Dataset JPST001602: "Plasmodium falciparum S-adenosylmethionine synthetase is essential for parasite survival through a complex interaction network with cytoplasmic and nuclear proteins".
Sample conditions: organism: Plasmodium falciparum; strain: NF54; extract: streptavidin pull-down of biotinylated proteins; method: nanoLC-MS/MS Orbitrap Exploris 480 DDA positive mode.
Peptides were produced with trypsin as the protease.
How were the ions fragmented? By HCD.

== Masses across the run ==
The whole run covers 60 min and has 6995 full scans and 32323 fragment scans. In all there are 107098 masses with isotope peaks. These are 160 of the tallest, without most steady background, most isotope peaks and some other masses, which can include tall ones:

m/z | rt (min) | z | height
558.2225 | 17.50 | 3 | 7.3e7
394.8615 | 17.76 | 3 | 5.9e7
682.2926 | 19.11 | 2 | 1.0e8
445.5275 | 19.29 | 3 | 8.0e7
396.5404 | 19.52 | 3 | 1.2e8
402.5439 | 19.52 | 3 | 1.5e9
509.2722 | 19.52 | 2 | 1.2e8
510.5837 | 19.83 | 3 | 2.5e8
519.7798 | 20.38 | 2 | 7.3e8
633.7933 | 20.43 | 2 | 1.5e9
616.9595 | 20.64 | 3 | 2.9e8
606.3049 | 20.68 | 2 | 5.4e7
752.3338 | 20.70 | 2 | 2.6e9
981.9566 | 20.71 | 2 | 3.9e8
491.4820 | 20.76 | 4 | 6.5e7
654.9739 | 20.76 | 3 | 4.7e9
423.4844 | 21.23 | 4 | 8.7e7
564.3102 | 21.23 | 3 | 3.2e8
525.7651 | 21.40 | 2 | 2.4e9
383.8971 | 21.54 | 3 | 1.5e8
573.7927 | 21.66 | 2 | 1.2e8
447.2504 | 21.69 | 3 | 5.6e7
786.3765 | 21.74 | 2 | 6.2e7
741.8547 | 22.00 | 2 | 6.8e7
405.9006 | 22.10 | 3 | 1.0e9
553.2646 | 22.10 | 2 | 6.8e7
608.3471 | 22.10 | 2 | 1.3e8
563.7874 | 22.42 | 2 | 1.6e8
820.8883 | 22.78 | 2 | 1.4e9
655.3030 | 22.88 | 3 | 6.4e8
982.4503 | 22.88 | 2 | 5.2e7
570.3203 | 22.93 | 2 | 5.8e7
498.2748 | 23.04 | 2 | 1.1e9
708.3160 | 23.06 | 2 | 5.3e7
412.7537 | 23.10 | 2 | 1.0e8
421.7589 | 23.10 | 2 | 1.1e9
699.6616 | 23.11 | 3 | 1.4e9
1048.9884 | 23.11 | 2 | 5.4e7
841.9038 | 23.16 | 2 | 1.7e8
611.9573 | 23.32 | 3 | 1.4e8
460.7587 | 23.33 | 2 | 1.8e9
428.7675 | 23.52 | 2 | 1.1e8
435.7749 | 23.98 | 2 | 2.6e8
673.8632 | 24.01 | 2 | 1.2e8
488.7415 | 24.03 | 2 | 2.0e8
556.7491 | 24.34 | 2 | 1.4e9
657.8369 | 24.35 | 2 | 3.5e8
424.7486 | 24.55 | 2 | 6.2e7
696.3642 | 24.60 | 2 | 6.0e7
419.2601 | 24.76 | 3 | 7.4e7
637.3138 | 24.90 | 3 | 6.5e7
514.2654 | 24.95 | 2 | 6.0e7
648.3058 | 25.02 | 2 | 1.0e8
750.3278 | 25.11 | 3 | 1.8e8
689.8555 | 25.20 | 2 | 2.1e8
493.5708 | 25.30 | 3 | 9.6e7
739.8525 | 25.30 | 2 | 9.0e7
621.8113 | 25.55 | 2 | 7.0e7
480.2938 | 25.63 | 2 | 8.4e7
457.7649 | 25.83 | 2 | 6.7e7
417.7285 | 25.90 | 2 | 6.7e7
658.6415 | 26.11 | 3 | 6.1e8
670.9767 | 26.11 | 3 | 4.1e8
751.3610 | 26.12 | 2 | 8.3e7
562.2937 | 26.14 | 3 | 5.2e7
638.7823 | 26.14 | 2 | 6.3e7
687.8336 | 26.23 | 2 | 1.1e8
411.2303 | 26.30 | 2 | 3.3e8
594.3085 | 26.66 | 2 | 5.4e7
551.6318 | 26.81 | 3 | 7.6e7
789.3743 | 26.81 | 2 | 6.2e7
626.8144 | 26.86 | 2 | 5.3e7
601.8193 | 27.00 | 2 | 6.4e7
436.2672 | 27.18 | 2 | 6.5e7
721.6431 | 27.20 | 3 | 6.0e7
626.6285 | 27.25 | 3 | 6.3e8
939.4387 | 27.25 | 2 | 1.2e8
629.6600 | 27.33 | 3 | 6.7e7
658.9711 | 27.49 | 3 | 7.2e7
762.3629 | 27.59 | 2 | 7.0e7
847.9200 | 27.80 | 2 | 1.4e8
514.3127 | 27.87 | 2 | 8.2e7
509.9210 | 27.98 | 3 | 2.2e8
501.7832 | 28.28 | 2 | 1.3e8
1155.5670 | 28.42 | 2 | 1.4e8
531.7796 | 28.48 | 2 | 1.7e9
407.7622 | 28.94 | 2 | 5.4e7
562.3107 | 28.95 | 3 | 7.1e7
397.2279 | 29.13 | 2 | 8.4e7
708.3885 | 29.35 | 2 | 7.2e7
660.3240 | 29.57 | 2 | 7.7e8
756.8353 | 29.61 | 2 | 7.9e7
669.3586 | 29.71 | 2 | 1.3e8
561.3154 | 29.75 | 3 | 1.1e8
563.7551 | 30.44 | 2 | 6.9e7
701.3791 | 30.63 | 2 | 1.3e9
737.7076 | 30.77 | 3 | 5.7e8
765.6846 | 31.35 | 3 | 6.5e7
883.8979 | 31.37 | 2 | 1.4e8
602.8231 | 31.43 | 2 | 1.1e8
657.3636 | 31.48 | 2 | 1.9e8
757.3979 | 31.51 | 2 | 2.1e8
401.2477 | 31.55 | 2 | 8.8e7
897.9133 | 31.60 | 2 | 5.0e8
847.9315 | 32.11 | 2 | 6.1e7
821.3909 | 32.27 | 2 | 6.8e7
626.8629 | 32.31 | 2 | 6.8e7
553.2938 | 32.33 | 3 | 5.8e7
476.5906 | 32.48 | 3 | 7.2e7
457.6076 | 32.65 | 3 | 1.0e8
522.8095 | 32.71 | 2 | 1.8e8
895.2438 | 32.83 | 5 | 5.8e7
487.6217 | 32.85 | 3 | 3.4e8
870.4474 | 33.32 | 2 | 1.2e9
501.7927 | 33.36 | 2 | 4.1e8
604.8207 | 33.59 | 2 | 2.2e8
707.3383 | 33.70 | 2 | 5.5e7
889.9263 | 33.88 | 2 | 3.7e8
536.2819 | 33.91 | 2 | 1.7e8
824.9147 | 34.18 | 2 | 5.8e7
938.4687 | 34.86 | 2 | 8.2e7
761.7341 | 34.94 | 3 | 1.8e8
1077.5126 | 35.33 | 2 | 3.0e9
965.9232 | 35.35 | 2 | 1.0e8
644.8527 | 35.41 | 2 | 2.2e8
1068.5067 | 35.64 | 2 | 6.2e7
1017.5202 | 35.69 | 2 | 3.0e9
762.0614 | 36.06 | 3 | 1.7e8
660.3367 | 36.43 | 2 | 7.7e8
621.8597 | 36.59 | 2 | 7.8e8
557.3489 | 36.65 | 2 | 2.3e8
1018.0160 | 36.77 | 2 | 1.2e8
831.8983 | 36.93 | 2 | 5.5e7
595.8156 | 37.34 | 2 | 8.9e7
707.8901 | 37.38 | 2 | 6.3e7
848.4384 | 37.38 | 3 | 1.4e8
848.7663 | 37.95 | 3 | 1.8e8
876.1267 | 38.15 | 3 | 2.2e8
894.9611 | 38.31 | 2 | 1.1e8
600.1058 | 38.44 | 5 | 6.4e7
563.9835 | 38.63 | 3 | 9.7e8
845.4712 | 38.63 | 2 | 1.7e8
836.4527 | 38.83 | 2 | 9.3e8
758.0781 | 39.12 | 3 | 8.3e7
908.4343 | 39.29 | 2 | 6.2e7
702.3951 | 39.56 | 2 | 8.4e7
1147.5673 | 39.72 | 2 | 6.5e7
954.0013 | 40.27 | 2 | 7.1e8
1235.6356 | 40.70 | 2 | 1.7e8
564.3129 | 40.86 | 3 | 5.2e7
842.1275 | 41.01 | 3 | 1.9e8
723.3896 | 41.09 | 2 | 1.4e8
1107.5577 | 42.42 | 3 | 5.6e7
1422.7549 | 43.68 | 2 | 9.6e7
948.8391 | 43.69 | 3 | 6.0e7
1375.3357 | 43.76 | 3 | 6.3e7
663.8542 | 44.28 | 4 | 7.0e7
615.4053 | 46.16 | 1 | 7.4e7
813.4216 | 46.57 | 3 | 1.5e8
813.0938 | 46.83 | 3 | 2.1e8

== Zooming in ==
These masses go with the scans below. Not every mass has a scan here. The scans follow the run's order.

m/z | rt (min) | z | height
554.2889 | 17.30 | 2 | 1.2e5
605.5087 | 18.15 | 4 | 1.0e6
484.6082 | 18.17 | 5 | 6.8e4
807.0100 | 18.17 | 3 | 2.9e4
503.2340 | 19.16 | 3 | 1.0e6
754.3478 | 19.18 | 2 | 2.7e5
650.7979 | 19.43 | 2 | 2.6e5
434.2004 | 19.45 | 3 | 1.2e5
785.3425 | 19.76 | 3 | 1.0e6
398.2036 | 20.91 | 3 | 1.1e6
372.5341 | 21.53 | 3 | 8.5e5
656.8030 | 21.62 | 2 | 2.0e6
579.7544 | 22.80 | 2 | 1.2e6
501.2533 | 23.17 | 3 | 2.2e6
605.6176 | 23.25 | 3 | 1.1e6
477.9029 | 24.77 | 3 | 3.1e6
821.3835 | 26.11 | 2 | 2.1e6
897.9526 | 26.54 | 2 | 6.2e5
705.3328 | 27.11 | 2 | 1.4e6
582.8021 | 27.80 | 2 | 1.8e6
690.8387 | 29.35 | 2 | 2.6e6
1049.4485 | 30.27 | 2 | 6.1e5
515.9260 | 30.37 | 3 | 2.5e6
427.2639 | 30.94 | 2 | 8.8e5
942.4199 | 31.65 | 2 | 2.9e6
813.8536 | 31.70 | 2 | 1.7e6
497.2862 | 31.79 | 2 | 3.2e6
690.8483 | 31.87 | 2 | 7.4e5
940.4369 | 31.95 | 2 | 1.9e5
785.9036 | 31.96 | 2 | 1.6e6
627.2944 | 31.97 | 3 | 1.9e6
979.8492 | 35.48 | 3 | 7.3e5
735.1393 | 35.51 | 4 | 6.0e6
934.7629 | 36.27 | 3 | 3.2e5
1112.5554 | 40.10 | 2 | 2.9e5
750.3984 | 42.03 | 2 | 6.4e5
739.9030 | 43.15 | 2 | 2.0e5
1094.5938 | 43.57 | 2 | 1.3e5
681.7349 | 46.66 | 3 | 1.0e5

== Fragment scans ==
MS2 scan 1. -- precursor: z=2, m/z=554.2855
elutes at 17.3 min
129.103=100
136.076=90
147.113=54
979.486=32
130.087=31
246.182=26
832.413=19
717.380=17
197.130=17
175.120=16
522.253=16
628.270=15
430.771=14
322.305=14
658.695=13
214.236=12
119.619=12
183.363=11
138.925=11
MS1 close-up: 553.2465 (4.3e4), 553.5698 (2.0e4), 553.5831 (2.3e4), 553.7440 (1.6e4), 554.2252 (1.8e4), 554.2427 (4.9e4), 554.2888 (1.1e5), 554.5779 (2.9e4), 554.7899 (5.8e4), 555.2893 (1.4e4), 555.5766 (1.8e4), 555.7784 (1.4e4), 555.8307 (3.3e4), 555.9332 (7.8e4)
Fragment matches:
y(1) 147.113
y(2) 246.182
y(6) 717.380
y(7) 832.413
y(1)-H2O 129.103
y(1)-NH3 130.087
Call: KFDDQEVVK
Estimated probability: 90%

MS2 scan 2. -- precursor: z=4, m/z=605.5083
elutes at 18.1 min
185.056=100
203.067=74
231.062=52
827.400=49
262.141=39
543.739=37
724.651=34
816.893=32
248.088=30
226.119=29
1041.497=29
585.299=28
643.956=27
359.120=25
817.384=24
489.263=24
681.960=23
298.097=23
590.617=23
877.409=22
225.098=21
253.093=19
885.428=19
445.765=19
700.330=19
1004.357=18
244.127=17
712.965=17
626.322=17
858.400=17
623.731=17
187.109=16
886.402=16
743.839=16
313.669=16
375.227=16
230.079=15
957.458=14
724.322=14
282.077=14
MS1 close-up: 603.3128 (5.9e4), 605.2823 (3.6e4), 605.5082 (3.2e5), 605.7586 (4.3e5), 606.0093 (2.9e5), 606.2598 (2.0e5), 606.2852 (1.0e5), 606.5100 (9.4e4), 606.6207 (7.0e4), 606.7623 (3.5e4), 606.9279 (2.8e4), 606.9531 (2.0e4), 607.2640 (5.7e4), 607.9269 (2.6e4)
Fragment matches:
y(2) 262.141
y(3) 375.227
y(4) 489.263
y(5) 626.322
y(5)^2+ 313.669
y(7) 827.400
y(9) 1041.497
y(10)^2+ 585.299
y(14)^2+ 816.893
y(15)^2+ 885.428
y(15)^3+ 590.617
y(16)^3+ 643.956
b(2) 231.062
b(3) 359.120
y(2)-H2O 244.127
a(2) 203.067
internal VS 187.109
internal HS 225.098
internal ND 230.079
internal C(+57.02)H 298.097
Call: DDQMC(+57.02)HSFNDKDVSNHNLDK
Estimated probability: 99%

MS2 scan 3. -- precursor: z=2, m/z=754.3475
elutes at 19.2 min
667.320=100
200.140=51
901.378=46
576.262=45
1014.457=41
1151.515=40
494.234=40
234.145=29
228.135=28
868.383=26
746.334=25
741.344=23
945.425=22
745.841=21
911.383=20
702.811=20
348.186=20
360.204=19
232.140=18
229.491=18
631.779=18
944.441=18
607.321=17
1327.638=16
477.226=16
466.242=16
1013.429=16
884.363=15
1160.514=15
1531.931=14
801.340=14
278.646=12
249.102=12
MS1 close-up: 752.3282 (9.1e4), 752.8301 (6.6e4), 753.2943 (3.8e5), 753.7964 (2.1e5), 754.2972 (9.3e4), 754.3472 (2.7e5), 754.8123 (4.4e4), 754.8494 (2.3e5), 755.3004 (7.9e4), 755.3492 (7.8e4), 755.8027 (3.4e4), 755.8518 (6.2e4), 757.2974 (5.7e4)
Fragment matches:
y(2) 234.145
y(3) 348.186
y(4) 477.226
y(6) 741.344
y(7) 901.378
y(8) 1014.457
y(9) 1151.515
y(9)^2+ 576.262
b(2) 228.135
b(4) 494.234
b(5) 607.321
b(7) 868.383
b(9) 1160.514
y(10)-H2O^2+ 631.779
a(2) 200.140
a(4) 466.242
precursor-NH3^2+ 745.841
Call: NLEHLC(+57.02)TYENSK
Estimated probability: 99%

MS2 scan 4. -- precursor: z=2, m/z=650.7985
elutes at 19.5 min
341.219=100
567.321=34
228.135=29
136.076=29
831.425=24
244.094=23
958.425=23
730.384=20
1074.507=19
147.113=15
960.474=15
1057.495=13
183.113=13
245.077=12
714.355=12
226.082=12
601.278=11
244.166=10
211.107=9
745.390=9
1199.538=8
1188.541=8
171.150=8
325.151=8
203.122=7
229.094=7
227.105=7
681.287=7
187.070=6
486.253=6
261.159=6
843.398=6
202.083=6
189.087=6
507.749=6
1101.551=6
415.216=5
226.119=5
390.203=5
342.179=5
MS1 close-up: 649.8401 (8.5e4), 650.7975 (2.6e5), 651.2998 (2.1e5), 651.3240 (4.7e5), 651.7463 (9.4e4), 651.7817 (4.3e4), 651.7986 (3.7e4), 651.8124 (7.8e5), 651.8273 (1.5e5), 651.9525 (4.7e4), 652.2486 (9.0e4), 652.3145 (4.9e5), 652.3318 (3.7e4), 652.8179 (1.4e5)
Fragment matches:
y(1) 147.113
y(3) 415.216
y(4) 486.253
y(5) 601.278
y(6) 714.355
y(7) 843.398
y(8) 958.425
y(9) 1057.495
b(2) 244.094
b(2)-H2O 226.082
b(3)-H2O 325.151
Call: ENVDEIDAHMK
Estimated probability: 99%
Likely interfering peptide: LNNETYPEPPK, 2+, precursor 651.32. Ions: b(2) 228.135, y(2) 244.166, y(3) 341.219, b(3) 342.179, y(6) 730.384, y(7) 831.425, y(8) 960.474, y(9) 1074.507

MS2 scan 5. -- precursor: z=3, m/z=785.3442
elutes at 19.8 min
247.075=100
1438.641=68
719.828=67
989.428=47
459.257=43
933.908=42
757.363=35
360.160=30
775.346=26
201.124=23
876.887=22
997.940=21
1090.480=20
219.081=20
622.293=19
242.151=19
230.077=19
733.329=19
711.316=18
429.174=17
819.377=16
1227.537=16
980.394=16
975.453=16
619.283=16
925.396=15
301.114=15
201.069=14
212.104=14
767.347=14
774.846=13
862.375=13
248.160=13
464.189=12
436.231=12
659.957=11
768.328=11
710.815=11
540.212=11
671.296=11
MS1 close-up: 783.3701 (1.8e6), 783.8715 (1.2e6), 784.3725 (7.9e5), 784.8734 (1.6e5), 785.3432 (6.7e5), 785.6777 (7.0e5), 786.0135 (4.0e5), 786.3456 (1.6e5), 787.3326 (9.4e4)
Fragment matches:
y(2) 248.160
y(4) 459.257
y(5) 619.283
y(6) 733.329
y(7) 862.375
y(8) 975.453
y(9) 1090.480
y(10) 1227.537
y(11)^2+ 671.296
y(12) 1438.641
y(12)^2+ 719.828
y(14)^2+ 819.377
y(15)^2+ 876.887
y(16)^2+ 933.908
y(17)^2+ 997.940
b(2) 247.075
b(3) 360.160
y(12)-H2O^2+ 710.815
y(12)-NH3^2+ 711.316
y(13)-H2O^2+ 774.846
y(13)-NH3^2+ 775.346
y(16)-NH3^2+ 925.396
y(17)-NH3^2+ 989.428
a(2) 219.081
internal PN 212.104
internal ND 230.077
internal IQ 242.151
internal NDA 301.114
internal QNDA 429.174
internal PNHD 464.189
Call: MDIQNDAQPNHDLENC(+57.02)PNTK
Estimated probability: 99%

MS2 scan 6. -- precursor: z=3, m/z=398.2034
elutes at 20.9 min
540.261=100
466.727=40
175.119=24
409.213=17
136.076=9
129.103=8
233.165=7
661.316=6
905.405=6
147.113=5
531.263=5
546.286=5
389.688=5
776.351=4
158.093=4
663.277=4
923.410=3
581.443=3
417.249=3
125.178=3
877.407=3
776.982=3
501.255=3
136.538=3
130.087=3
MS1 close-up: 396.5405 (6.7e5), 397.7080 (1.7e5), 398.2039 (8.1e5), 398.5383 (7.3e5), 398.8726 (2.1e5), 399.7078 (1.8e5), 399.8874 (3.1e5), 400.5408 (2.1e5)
Fragment matches:
y(1) 175.119
y(3) 417.249
y(4) 546.286
y(5) 661.316
y(6)^2+ 409.213
y(7)^2+ 466.727
y(8)^2+ 540.261
y(1)-NH3 158.093
a(2) 233.165
Call: LFDRDEIER
Estimated probability: 99%

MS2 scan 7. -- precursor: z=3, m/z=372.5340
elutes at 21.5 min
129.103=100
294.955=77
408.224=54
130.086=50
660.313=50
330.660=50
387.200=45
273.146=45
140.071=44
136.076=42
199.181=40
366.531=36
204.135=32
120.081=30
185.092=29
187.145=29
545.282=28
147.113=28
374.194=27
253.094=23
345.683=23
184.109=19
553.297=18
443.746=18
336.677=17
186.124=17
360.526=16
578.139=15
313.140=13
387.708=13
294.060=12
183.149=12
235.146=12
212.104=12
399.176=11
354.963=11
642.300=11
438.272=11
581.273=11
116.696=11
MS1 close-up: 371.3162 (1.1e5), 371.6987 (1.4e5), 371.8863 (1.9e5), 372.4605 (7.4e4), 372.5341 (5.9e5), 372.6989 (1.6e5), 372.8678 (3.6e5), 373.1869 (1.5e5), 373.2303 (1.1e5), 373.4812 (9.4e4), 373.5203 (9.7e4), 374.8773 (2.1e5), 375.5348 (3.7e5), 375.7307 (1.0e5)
Fragment matches:
y(1) 147.113
y(2) 204.135
y(4) 408.224
y(5) 545.282
y(5)^2+ 273.146
y(6) 660.313
y(6)^2+ 330.660
y(7)^2+ 387.200
y(8)^2+ 443.746
y(1)-H2O 129.103
y(1)-NH3 130.086
y(2)-H2O 186.124
y(6)-H2O 642.300
b(2)-H2O 212.104
b(4)-H2O 438.272
b(5)-H2O 553.297
b(6)-H2O^2+ 345.683
b(7)-H2O^2+ 374.194
precursor-H2O^3+ 366.531
internal DH 253.094
internal HGFG 399.176
F immonium 120.081
Call: QTLIDHGFGK
Estimated probability: 99%

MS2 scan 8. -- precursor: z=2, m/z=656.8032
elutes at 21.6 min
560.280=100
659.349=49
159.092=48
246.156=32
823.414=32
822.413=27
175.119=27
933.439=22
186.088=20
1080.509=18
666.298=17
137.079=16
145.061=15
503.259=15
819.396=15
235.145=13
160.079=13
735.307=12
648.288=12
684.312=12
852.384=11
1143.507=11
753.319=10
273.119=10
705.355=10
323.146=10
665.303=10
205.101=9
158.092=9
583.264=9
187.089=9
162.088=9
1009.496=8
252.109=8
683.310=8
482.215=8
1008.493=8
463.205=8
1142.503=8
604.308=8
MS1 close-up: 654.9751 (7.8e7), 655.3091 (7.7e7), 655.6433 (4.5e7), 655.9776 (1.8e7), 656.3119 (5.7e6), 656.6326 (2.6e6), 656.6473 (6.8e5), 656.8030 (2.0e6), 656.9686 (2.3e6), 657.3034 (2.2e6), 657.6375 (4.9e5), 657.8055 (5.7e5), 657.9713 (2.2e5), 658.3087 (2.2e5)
Fragment matches:
y(1) 175.119
y(5) 604.308
y(6) 705.355
y(7) 819.396
y(8) 933.439
y(9) 1080.509
y(1)-NH3 158.092
a(2) 205.101
precursor-NH3^2+ 648.288
Call: MTFNNTDNSLR
Estimated probability: 99%

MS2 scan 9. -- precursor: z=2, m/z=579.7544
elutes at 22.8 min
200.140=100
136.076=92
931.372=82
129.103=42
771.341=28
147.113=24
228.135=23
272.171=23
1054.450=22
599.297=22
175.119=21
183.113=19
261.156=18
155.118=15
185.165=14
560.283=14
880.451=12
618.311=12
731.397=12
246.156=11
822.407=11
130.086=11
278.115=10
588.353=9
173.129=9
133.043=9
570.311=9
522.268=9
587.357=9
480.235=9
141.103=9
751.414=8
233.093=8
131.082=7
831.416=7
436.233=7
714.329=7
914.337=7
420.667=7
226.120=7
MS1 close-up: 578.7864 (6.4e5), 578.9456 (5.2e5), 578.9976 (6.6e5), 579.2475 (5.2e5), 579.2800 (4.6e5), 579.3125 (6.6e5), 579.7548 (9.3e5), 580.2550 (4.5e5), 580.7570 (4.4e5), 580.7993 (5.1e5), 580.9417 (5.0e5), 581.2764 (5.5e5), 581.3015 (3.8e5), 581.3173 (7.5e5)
Fragment matches:
y(1) 175.119
y(3) 436.233
y(4) 599.297
y(5) 714.329
y(6) 771.341
y(7) 931.372
b(2) 228.135
y(7)-NH3 914.337
a(2) 200.140
C(cam) immonium 133.043
Y immonium 136.076
Call: NIC(+57.02)GDYFNR
Estimated probability: 99%

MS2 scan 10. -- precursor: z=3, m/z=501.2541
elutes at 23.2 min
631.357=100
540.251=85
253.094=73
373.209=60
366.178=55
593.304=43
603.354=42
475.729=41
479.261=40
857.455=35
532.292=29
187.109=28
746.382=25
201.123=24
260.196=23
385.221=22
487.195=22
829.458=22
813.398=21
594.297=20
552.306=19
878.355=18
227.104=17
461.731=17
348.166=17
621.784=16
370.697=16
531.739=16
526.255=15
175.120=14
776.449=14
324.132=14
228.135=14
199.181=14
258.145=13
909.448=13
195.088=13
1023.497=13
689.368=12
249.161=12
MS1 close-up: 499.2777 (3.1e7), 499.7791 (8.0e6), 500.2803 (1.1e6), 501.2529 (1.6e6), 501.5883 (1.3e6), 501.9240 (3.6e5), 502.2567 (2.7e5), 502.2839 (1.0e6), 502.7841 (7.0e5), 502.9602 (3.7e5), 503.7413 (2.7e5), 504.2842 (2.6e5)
Fragment matches:
y(2) 260.196
y(4) 552.306
y(5) 689.368
y(6) 746.382
y(7) 909.448
y(8) 1023.497
b(2) 253.094
b(3) 366.178
b(4) 479.261
b(5) 593.304
b(7) 813.398
b(8)^2+ 475.729
b(9)^2+ 540.251
b(10)^2+ 621.784
b(3)-H2O 348.166
b(9)-NH3^2+ 531.739
internal GH 195.088
internal IN 228.135
internal GHE 324.132
internal YGHE 487.195
Call: HDLINYGHEYIK
Estimated probability: 99%

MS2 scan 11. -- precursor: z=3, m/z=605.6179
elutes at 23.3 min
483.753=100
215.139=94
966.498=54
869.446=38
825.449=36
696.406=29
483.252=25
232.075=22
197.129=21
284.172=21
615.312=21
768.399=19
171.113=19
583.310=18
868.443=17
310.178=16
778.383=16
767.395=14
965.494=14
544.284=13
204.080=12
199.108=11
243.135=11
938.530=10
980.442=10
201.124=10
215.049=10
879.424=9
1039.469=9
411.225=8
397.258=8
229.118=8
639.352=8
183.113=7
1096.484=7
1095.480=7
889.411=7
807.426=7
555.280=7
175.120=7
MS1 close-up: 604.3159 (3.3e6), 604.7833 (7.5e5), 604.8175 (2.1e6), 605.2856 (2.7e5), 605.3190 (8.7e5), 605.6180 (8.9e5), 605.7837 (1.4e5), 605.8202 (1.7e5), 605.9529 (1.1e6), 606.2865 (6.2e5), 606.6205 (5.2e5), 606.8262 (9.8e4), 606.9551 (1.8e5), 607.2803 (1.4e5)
Fragment matches:
y(2) 284.172
y(3) 397.258
y(6) 696.406
y(7) 825.449
y(8) 938.530
b(2) 232.075
a(2) 204.080
Call: AC(+57.02)ENGGSSNIEGEILHK
Estimated probability: 90%
Likely interfering peptide: EIPTENITYK, 2+, precursor 604.32. Ions: b(2) 243.135, y(2) 310.178, y(3) 411.225, y(6) 767.395, y(7) 868.443, y(8) 965.494

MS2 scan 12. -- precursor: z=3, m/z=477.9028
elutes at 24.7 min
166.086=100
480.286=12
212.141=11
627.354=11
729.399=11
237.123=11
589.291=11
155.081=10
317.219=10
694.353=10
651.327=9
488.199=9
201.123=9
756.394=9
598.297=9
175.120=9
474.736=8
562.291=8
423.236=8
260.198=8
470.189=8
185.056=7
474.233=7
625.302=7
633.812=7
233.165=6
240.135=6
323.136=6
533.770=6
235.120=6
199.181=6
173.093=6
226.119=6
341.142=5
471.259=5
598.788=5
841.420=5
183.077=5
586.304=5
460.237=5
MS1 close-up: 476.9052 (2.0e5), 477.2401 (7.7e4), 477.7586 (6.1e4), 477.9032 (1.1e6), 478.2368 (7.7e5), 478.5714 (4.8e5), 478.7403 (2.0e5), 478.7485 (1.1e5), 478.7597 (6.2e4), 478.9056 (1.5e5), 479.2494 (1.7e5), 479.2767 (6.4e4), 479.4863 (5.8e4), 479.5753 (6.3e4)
Fragment matches: -
Call: unknown

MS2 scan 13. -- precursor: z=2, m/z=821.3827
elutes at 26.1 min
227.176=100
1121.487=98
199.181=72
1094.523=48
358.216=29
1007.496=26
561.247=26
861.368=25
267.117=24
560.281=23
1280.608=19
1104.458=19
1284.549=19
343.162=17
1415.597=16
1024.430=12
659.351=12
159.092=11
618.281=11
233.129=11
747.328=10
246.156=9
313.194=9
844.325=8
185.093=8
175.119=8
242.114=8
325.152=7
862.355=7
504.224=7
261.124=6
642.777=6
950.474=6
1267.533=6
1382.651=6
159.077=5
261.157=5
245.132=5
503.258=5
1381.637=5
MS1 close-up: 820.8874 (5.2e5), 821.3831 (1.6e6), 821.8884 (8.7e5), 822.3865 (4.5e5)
Fragment matches:
y(2) 261.157
y(5) 618.281
y(6) 747.328
y(7) 861.368
y(8) 1024.430
y(9) 1121.487
y(9)^2+ 561.247
y(10) 1284.549
y(10)^2+ 642.777
y(11) 1415.597
b(2) 227.176
b(3) 358.216
y(9)-NH3 1104.458
y(10)-NH3 1267.533
a(2) 199.181
internal YP-CO 233.129
internal IM 245.132
internal YP 261.124
Call: LIMYPYNENNENK
Estimated probability: 99%

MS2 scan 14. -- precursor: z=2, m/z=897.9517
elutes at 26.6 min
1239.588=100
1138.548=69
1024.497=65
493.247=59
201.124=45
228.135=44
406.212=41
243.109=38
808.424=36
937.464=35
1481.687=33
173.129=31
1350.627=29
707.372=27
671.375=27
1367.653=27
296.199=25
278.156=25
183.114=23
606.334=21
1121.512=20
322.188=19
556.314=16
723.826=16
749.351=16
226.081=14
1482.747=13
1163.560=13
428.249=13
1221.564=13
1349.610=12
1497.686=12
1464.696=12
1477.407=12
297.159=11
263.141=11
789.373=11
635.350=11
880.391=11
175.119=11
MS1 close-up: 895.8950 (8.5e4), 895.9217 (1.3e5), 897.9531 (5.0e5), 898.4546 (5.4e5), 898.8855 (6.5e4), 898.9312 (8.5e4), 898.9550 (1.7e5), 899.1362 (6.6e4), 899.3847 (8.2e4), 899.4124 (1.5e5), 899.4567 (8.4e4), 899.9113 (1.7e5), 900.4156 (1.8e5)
Fragment matches:
y(2) 278.156
y(4) 406.212
y(5) 493.247
y(6) 606.334
y(7) 707.372
y(8) 808.424
y(9) 937.464
y(10) 1024.497
y(11) 1138.548
y(12) 1239.588
y(13) 1367.653
y(14) 1481.687
b(2) 201.124
b(4) 428.249
b(5) 556.314
y(11)-NH3 1121.512
y(12)-H2O 1221.564
y(13)-H2O 1349.610
y(13)-NH3 1350.627
y(15)-NH3^2+ 789.373
b(2)-H2O 183.114
b(3)-H2O 296.199
a(2) 173.129
internal LN 228.135
internal NQ 243.109
Call: LSLNQTNSETTLSGAMK
Estimated probability: 99%

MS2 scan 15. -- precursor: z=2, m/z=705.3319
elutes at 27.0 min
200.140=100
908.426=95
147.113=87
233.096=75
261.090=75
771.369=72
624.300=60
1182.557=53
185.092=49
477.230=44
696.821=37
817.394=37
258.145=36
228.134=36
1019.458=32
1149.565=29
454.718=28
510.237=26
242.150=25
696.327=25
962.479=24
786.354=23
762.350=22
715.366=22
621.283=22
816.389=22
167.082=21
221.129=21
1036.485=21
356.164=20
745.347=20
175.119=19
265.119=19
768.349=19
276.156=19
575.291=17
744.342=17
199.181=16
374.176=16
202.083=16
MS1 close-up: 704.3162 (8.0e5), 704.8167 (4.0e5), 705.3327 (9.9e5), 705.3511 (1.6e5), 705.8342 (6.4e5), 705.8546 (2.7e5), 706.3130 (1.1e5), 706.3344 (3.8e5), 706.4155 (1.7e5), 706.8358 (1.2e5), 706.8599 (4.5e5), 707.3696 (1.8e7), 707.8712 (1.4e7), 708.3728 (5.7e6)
Fragment matches:
y(1) 147.113
y(2) 276.156
y(4) 477.230
y(5) 624.300
y(6) 771.369
y(7) 908.426
y(7)^2+ 454.718
y(8) 1036.485
y(9) 1149.565
y(9)^2+ 575.291
b(2) 261.090
b(3) 374.176
b(6) 786.354
y(2)-H2O 258.145
y(8)-NH3 1019.458
y(8)-NH3^2+ 510.237
b(3)-H2O 356.164
b(5)-H2O 621.283
b(6)-H2O 768.349
a(2) 233.096
precursor-H2O^2+ 696.327
precursor-NH3^2+ 696.821
internal SN 202.083
internal LQ 242.150
Call: EMLQHFFSNEK
Estimated probability: 99%

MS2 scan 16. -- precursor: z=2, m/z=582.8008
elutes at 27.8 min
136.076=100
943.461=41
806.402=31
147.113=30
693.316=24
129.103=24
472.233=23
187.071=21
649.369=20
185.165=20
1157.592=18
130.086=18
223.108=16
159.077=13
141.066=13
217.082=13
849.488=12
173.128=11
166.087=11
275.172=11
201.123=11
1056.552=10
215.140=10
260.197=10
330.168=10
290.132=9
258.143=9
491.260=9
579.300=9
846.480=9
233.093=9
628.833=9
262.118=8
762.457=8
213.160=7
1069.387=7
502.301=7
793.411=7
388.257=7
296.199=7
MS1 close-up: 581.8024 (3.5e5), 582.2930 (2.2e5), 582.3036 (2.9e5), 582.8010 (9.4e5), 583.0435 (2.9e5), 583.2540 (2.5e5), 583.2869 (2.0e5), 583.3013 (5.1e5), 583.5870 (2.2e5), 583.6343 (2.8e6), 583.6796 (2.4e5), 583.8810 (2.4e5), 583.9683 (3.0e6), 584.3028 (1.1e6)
Fragment matches:
y(1) 147.113
y(2) 275.172
y(3) 388.257
y(4) 502.301
y(5) 649.369
y(6) 762.457
y(7) 849.488
b(2) 187.071
y(1)-H2O 129.103
y(1)-NH3 130.086
y(2)-NH3 258.143
a(2) 159.077
internal ESI 330.168
Call: ADESIFNIQK
Estimated probability: 99%
Likely interfering peptide: YSEIVTIHLSDNTTR, 3+, precursor 583.63. Ions: y(4) 491.260, y(6) 693.316, y(7) 806.402, y(8) 943.461, y(9) 1056.552, y(10) 1157.592

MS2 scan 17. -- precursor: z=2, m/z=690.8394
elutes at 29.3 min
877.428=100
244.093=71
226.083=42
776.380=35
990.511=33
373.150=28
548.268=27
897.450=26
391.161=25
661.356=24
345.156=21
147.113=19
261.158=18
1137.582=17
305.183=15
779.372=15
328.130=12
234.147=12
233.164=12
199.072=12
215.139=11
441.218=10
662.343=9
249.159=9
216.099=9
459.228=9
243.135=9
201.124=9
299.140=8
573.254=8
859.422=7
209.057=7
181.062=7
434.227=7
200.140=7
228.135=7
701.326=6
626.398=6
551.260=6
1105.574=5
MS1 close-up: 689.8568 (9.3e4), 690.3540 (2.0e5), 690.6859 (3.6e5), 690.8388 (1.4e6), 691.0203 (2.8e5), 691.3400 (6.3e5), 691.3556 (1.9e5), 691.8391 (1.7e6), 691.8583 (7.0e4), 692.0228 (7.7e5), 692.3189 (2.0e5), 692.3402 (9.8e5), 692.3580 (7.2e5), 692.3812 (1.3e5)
Fragment matches:
y(1) 147.113
y(2) 234.147
y(3) 305.183
y(4) 434.227
y(5) 548.268
y(6) 661.356
y(7) 776.380
y(8) 877.428
y(9) 990.511
y(10) 1137.582
b(2) 244.093
b(3) 391.161
y(8)-H2O 859.422
b(2)-H2O 226.083
b(3)-H2O 373.150
a(2) 216.099
internal IN-CO 200.140
internal LT 215.139
internal IN 228.135
internal FL-CO 233.164
internal FL 261.158
Call: ENFLTDINEASK
Estimated probability: 99%

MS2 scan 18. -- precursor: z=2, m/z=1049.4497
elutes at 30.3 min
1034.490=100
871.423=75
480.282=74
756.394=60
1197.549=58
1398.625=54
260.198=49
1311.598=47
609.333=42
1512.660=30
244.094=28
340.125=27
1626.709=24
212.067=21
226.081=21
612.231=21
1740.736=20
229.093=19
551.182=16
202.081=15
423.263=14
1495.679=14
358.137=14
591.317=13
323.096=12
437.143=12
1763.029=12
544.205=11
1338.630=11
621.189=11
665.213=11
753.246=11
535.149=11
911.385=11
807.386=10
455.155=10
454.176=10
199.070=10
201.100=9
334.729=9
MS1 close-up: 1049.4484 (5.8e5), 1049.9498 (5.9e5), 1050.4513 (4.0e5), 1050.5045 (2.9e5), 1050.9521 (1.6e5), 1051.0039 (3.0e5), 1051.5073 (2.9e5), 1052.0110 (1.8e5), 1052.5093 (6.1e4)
Fragment matches:
y(2) 260.198
y(3) 423.263
y(4) 480.282
y(5) 609.333
y(6) 756.394
y(7) 871.423
y(8) 1034.490
y(9) 1197.549
y(10) 1311.598
y(11) 1398.625
y(12) 1512.660
y(13) 1626.709
y(14) 1740.736
b(2) 244.094
b(3) 358.137
y(5)-H2O 591.317
b(2)-H2O 226.081
b(3)-H2O 340.125
b(4)-NH3 455.155
internal NN-CO 201.100
internal NS 202.081
internal NN 229.093
Call: ENNNNNSNYYDFEGYIK
Estimated probability: 99%

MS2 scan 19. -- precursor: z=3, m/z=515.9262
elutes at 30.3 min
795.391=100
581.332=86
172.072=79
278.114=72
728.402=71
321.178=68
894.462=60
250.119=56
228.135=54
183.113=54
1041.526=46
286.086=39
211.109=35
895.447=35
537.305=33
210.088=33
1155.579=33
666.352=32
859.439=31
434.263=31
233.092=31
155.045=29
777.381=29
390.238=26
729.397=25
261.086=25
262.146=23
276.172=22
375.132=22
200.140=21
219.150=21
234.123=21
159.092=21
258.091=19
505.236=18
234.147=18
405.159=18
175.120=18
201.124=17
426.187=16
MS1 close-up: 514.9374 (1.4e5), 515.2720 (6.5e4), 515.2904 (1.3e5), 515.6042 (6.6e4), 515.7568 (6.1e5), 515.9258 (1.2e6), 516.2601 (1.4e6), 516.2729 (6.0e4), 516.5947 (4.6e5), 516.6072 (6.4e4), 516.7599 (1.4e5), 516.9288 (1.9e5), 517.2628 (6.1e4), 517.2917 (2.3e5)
Fragment matches:
y(3) 390.238
y(4) 537.305
y(5) 666.352
y(6) 795.391
y(7) 894.462
y(8) 1041.526
y(9) 1155.579
b(2) 228.135
b(4) 505.236
y(6)-H2O 777.381
b(2)-NH3 211.109
a(2) 200.140
Call: LNYNFVEEFKDK
Estimated probability: 99%

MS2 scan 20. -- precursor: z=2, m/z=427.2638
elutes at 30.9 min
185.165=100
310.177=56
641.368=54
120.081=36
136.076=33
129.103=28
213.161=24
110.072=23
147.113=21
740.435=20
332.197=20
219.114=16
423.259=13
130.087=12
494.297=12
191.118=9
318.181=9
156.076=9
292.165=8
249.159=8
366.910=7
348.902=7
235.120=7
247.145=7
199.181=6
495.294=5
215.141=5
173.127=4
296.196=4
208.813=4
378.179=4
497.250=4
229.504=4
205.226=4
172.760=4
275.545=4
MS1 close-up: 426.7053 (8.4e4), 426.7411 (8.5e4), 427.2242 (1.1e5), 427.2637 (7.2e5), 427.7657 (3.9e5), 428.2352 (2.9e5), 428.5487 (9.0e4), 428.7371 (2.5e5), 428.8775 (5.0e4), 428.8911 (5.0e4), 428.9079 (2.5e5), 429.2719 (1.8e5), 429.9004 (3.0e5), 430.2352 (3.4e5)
Fragment matches:
y(1) 147.113
y(2) 310.177
y(3) 423.259
y(4) 494.297
y(5) 641.368
y(6) 740.435
b(2) 213.161
y(1)-H2O 129.103
y(1)-NH3 130.087
y(2)-H2O 292.165
a(2) 185.165
internal FA-CO 191.118
internal FA 219.114
internal VF 247.145
internal VFA 318.181
internal FAI 332.197
F immonium 120.081
Y immonium 136.076
Call: IVFAIYK
Estimated probability: 99%

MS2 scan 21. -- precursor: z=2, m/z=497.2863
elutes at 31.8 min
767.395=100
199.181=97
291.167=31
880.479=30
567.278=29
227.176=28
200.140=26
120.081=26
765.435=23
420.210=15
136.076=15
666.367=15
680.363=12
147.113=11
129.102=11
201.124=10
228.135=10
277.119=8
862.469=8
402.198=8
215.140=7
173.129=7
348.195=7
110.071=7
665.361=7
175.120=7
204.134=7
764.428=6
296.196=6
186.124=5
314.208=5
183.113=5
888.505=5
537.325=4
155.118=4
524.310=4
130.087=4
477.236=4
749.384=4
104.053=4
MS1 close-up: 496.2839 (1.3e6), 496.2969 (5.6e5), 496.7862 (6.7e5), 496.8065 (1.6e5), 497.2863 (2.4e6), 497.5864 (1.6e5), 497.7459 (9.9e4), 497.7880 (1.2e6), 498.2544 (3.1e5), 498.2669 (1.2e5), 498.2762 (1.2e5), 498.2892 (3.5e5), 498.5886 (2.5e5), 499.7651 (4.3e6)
Fragment matches:
y(1) 147.113
y(2) 204.134
y(3) 291.167
y(4) 420.210
y(5) 567.278
y(6) 680.363
y(7) 767.395
y(8) 880.479
b(2) 227.176
b(3) 314.208
y(1)-H2O 129.102
y(1)-NH3 130.087
y(2)-H2O 186.124
y(4)-H2O 402.198
y(7)-H2O 749.384
y(8)-H2O 862.469
b(3)-H2O 296.196
a(2) 199.181
internal LS-CO 173.129
internal LS-H2O 183.113
internal LS 201.124
internal FE 277.119
internal SLF 348.195
internal SLFE 477.236
F immonium 120.081
Call: ILSLFESGK
Estimated probability: 99%

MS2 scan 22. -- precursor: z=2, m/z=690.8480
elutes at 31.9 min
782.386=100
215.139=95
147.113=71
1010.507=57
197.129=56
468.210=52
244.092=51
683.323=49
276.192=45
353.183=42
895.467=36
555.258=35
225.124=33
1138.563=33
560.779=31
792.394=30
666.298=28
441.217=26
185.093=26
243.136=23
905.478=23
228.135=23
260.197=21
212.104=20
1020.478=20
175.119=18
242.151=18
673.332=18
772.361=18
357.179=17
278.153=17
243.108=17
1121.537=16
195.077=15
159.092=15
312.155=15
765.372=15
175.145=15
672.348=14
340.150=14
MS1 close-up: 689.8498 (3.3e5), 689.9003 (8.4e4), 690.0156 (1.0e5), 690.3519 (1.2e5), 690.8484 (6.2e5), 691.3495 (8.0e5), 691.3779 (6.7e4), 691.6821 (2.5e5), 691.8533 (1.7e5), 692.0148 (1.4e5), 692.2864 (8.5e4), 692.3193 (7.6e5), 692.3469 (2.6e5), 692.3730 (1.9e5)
Fragment matches:
y(1) 147.113
y(2) 278.153
y(3) 441.217
y(4) 555.258
y(5) 683.323
y(6) 782.386
y(7) 895.467
y(8) 1010.507
y(9) 1138.563
b(2) 243.136
y(5)-NH3 666.298
y(6)-NH3 765.372
y(9)-NH3 1121.537
y(9)-H2O^2+ 560.779
b(2)-H2O 225.124
b(3)-H2O 353.183
b(4)-H2O 468.210
a(2) 215.139
internal VQ 228.135
internal LQ 242.151
internal QN 243.108
internal QD 244.092
internal LQD 357.179
Call: ELQDIVQNYMK
Estimated probability: 99%

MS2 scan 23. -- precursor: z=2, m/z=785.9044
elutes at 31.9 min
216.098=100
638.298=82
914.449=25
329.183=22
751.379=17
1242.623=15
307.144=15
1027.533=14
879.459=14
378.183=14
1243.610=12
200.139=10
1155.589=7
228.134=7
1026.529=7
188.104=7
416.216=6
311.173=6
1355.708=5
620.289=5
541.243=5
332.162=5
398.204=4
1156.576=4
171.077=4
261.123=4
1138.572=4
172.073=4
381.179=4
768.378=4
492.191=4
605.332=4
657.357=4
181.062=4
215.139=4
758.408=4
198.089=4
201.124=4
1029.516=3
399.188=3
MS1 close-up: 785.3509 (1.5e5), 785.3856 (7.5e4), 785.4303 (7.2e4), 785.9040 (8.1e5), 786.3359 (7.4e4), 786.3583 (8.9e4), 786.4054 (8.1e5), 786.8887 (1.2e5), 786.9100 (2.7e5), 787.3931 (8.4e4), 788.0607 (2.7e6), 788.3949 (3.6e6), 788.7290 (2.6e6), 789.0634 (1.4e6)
Fragment matches:
y(2) 307.144
y(3) 378.183
y(4) 541.243
y(5) 638.298
y(6) 751.379
y(7) 914.449
y(8) 1027.533
y(9) 1155.589
y(10) 1242.623
y(11) 1355.708
b(2) 216.098
b(3) 329.183
b(4) 416.216
b(6) 657.357
y(9)-NH3 1138.572
b(2)-H2O 198.089
b(3)-H2O 311.173
b(4)-H2O 398.204
b(4)-NH3 399.188
a(2) 188.104
internal NI-CO 200.139
internal IS 201.124
internal NI 228.134
internal PY 261.123
internal PYA 332.162
internal PYAC(+57.02) 492.191
Call: TNISQIYLPYAC(+57.02)K
Estimated probability: 99%

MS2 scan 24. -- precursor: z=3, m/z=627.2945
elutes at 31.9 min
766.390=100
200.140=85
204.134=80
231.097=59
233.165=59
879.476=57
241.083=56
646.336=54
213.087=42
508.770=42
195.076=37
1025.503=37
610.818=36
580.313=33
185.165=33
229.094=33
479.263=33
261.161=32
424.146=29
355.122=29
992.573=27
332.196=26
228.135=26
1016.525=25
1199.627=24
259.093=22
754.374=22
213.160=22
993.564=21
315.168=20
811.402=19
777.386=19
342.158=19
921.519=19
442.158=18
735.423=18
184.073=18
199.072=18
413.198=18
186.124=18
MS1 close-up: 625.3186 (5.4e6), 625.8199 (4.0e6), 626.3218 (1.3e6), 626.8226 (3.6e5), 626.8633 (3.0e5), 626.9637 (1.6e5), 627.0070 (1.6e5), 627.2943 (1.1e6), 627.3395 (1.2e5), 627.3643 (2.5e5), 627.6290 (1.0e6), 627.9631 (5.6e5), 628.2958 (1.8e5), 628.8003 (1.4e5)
Fragment matches:
y(2) 204.134
y(3) 332.196
y(4) 479.263
y(5) 580.313
y(6) 766.390
y(7) 879.476
y(8) 1016.525
y(8)^2+ 508.770
y(10)^2+ 610.818
y(11)^2+ 646.336
y(13)^2+ 754.374
y(14)^2+ 811.402
b(2) 259.093
y(2)-H2O 186.124
y(3)-NH3 315.168
b(2)-H2O 241.083
b(3)-H2O 355.122
b(4)-H2O 442.158
a(2) 231.097
internal GFH 342.158
internal AGFH 413.198
Call: EENSEAGFHIWTFQGK
Estimated probability: 99%

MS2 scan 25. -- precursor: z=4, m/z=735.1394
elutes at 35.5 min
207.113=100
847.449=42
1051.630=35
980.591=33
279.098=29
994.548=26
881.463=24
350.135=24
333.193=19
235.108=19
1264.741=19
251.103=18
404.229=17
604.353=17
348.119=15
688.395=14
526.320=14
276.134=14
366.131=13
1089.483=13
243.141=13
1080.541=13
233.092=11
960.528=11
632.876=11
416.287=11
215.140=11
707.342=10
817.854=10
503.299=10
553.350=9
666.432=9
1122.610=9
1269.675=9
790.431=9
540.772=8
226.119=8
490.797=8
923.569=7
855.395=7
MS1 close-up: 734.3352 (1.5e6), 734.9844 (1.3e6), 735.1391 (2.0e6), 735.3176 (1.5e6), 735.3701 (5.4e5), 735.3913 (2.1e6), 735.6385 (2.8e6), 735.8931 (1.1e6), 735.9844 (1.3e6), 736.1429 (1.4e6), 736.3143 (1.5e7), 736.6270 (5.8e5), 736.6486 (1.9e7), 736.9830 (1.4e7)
Fragment matches:
y(4) 416.287
y(5) 553.350
y(6) 666.432
y(9) 923.569
y(10) 980.591
y(10)^2+ 490.797
y(11) 1051.630
y(11)^2+ 526.320
y(14) 1264.741
y(14)^2+ 632.876
b(2) 235.108
b(3) 350.135
b(10) 1089.483
y(15)-NH3^2+ 688.395
a(2) 207.113
internal TL 215.140
Call: SFDVNKPGEDIETLQGGVAGGSILHGVLK
Estimated probability: 90%

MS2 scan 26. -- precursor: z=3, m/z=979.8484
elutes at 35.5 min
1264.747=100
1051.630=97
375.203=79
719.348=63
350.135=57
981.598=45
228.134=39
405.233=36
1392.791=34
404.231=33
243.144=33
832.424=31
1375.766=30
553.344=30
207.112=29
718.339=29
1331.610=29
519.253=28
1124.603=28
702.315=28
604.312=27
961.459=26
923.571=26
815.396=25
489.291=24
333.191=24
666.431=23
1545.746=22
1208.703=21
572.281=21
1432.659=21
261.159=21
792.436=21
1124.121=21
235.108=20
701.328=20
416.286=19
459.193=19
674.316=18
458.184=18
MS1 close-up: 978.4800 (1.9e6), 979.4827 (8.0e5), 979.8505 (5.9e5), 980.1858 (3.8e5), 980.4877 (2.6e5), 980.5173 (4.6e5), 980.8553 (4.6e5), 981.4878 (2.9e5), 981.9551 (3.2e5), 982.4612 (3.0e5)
Same neutral mass as scan 25, in a different charge state and at about the same time. Recurring here: scan 25's b(2), b(3), y(4), y(5), y(6), y(9), y(11) and y(14).
Fragment matches:
y(4) 416.286
y(5) 553.344
y(6) 666.431
y(9) 923.571
y(11) 1051.630
y(14) 1264.747
y(15) 1392.791
y(23)^2+ 1124.121
b(2) 235.108
b(3) 350.135
b(12) 1331.610
b(13) 1432.659
b(14) 1545.746
y(15)-NH3 1375.766
b(6)-NH3 674.316
a(2) 207.112
internal GVA 228.134
internal NK 243.144
Call: SFDVNKPGEDIETLQGGVAGGSILHGVLK
Estimated probability: 90%

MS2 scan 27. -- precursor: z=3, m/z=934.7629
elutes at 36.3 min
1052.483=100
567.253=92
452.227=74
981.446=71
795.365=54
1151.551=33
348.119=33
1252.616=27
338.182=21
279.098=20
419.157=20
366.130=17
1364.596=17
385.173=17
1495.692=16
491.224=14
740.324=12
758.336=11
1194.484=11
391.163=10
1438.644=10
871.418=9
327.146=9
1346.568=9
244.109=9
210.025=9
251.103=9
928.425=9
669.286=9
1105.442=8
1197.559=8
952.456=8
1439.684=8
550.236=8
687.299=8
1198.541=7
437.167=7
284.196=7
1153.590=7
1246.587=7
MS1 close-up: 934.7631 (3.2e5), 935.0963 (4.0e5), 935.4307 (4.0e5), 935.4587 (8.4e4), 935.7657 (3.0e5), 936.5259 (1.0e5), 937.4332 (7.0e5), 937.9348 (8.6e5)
Fragment matches: -
Call: no confident match

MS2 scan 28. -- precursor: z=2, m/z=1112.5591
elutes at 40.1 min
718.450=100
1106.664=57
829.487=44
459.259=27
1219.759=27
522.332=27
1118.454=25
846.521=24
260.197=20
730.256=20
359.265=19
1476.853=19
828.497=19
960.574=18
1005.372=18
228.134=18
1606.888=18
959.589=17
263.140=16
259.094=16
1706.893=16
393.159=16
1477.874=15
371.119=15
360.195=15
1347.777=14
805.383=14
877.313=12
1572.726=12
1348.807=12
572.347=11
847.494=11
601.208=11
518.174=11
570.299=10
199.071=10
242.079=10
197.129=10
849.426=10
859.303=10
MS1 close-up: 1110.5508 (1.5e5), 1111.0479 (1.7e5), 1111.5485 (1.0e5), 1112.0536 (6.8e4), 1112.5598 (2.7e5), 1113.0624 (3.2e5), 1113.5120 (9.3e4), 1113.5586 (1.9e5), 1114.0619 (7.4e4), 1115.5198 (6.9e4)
Fragment matches:
y(2) 260.197
y(3) 359.265
y(4) 522.332
y(6) 718.450
y(7) 846.521
y(8) 959.589
y(9) 1106.664
y(10) 1219.759
y(12) 1476.853
b(5) 518.174
b(8) 877.313
b(9) 1005.372
b(10) 1118.454
y(7)-NH3 829.487
b(3)-H2O 242.079
b(4)-H2O 371.119
b(6)-H2O 601.208
b(7)-H2O 730.256
b(8)-H2O 859.303
internal PV 197.129
internal EE 259.094
internal VY 263.140
internal PVY 360.195
internal PVYV 459.259
internal PVYVL 572.347
Call: N(+0.98)GSEETEEQLFIQPVYVLK
Estimated probability: 99%

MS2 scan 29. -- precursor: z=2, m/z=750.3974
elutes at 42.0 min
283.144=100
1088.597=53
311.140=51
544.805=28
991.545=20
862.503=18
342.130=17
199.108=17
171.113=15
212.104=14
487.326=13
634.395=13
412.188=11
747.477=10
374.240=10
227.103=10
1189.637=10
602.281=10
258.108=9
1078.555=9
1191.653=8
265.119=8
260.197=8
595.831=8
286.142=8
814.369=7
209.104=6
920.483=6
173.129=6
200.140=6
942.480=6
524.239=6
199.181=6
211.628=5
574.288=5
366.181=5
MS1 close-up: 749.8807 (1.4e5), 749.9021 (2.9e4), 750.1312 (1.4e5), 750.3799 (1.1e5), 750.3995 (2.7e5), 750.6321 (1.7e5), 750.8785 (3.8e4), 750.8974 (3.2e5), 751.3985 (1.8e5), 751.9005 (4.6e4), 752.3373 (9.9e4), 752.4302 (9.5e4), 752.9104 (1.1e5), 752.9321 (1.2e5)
Fragment matches:
y(2) 260.197
y(3) 374.240
y(4) 487.326
y(5) 634.395
y(6) 747.477
y(7) 862.503
y(8) 991.545
y(9) 1088.597
y(9)^2+ 544.805
y(10) 1189.637
b(2) 311.140
b(3) 412.188
a(2) 283.144
internal TP-CO 171.113
internal TP 199.108
internal PE 227.103
internal YT 265.119
internal PED 342.130
internal PEDLF 602.281
Call: FYTPEDLFLNIK
Estimated probability: 99%

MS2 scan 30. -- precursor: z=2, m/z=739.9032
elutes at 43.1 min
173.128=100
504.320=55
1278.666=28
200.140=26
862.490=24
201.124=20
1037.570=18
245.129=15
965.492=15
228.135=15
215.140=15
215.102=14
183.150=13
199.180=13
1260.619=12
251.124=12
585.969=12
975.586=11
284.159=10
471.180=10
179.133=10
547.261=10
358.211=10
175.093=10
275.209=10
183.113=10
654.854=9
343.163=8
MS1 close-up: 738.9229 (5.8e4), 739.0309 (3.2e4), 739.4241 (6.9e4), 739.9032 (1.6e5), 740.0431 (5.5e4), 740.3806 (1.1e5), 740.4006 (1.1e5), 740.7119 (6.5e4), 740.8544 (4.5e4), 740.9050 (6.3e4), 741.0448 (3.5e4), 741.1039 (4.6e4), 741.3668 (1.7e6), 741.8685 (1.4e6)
Fragment matches:
y(4) 504.320
y(7) 862.490
y(8) 975.586
y(11) 1278.666
b(2) 201.124
b(2)-H2O 183.113
a(2) 173.128
internal NL-CO 200.140
internal TL 215.140
internal NL 228.135
internal PF 245.129
internal LPF 358.211
Call: SISDTLMNLPFIK
Estimated probability: 90%

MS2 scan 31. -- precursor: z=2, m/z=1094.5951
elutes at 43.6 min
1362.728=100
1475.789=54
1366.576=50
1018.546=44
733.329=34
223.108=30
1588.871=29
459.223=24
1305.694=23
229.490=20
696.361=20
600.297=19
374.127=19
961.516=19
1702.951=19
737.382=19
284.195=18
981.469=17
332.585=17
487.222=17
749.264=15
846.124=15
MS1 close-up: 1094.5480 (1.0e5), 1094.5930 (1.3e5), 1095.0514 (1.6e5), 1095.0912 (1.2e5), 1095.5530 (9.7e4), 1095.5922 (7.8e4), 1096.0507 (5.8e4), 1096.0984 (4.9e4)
Fragment matches:
y(9) 961.516
y(10) 1018.546
y(13) 1305.694
y(14) 1362.728
y(15) 1475.789
y(16) 1588.871
b(4) 374.127
b(5) 487.222
b(6) 600.297
b(7)-NH3 696.361
internal GII 284.195
Call: NSDGIILLGSSIGGSSIEDIIK
Estimated probability: 90%

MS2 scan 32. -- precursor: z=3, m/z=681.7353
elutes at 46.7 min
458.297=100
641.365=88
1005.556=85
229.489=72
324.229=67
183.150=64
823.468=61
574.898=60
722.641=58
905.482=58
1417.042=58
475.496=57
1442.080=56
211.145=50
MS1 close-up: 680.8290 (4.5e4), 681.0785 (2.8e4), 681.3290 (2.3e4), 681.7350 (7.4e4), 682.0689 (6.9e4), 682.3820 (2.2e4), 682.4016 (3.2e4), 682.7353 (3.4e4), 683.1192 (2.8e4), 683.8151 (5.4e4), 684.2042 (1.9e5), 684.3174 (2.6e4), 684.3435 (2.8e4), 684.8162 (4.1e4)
Fragment matches:
y(4) 458.297
b(5) 641.365
b(7)-H2O 823.468
internal LLP 324.229
Call: REEIILSYIQNLLPITK
Estimated probability: 60%
Not ruled out: other (40%)

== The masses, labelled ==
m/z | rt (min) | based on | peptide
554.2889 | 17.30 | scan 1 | KFDDQEVVK
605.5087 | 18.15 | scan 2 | DDQMC(+57.02)HSFNDKDVSNHNLDK
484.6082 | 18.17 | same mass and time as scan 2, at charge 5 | DDQMC(+57.02)HSFNDKDVSNHNLDK
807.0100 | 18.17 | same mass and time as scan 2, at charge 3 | DDQMC(+57.02)HSFNDKDVSNHNLDK
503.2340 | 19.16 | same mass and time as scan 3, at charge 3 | NLEHLC(+57.02)TYENSK
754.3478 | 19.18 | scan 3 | NLEHLC(+57.02)TYENSK
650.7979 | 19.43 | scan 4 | ENVDEIDAHMK
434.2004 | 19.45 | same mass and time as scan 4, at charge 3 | ENVDEIDAHMK
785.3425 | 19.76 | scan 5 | MDIQNDAQPNHDLENC(+57.02)PNTK
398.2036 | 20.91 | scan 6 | LFDRDEIER
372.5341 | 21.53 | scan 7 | QTLIDHGFGK
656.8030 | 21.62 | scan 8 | MTFNNTDNSLR
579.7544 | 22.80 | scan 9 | NIC(+57.02)GDYFNR
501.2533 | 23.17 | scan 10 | HDLINYGHEYIK
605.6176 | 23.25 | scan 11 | AC(+57.02)ENGGSSNIEGEILHK
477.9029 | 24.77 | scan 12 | unassigned
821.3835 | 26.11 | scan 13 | LIMYPYNENNENK
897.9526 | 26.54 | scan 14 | LSLNQTNSETTLSGAMK
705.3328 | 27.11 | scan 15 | EMLQHFFSNEK
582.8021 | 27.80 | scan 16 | ADESIFNIQK
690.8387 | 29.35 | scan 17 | ENFLTDINEASK
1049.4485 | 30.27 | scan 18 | ENNNNNSNYYDFEGYIK
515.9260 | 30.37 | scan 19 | LNYNFVEEFKDK
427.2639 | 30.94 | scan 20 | IVFAIYK
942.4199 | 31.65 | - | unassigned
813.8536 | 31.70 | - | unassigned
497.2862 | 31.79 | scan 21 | ILSLFESGK
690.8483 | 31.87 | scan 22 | ELQDIVQNYMK
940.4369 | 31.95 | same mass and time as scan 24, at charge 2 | EENSEAGFHIWTFQGK
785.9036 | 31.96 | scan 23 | TNISQIYLPYAC(+57.02)K
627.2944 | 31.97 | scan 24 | EENSEAGFHIWTFQGK
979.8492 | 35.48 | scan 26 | SFDVNKPGEDIETLQGGVAGGSILHGVLK
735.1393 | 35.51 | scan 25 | SFDVNKPGEDIETLQGGVAGGSILHGVLK
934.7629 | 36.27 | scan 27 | unassigned
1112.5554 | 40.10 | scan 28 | N(+0.98)GSEETEEQLFIQPVYVLK
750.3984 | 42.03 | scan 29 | FYTPEDLFLNIK
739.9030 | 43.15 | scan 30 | SISDTLMNLPFIK
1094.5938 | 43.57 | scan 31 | NSDGIILLGSSIGGSSIEDIIK
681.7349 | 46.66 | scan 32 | REEIILSYIQNLLPITK (uncertain)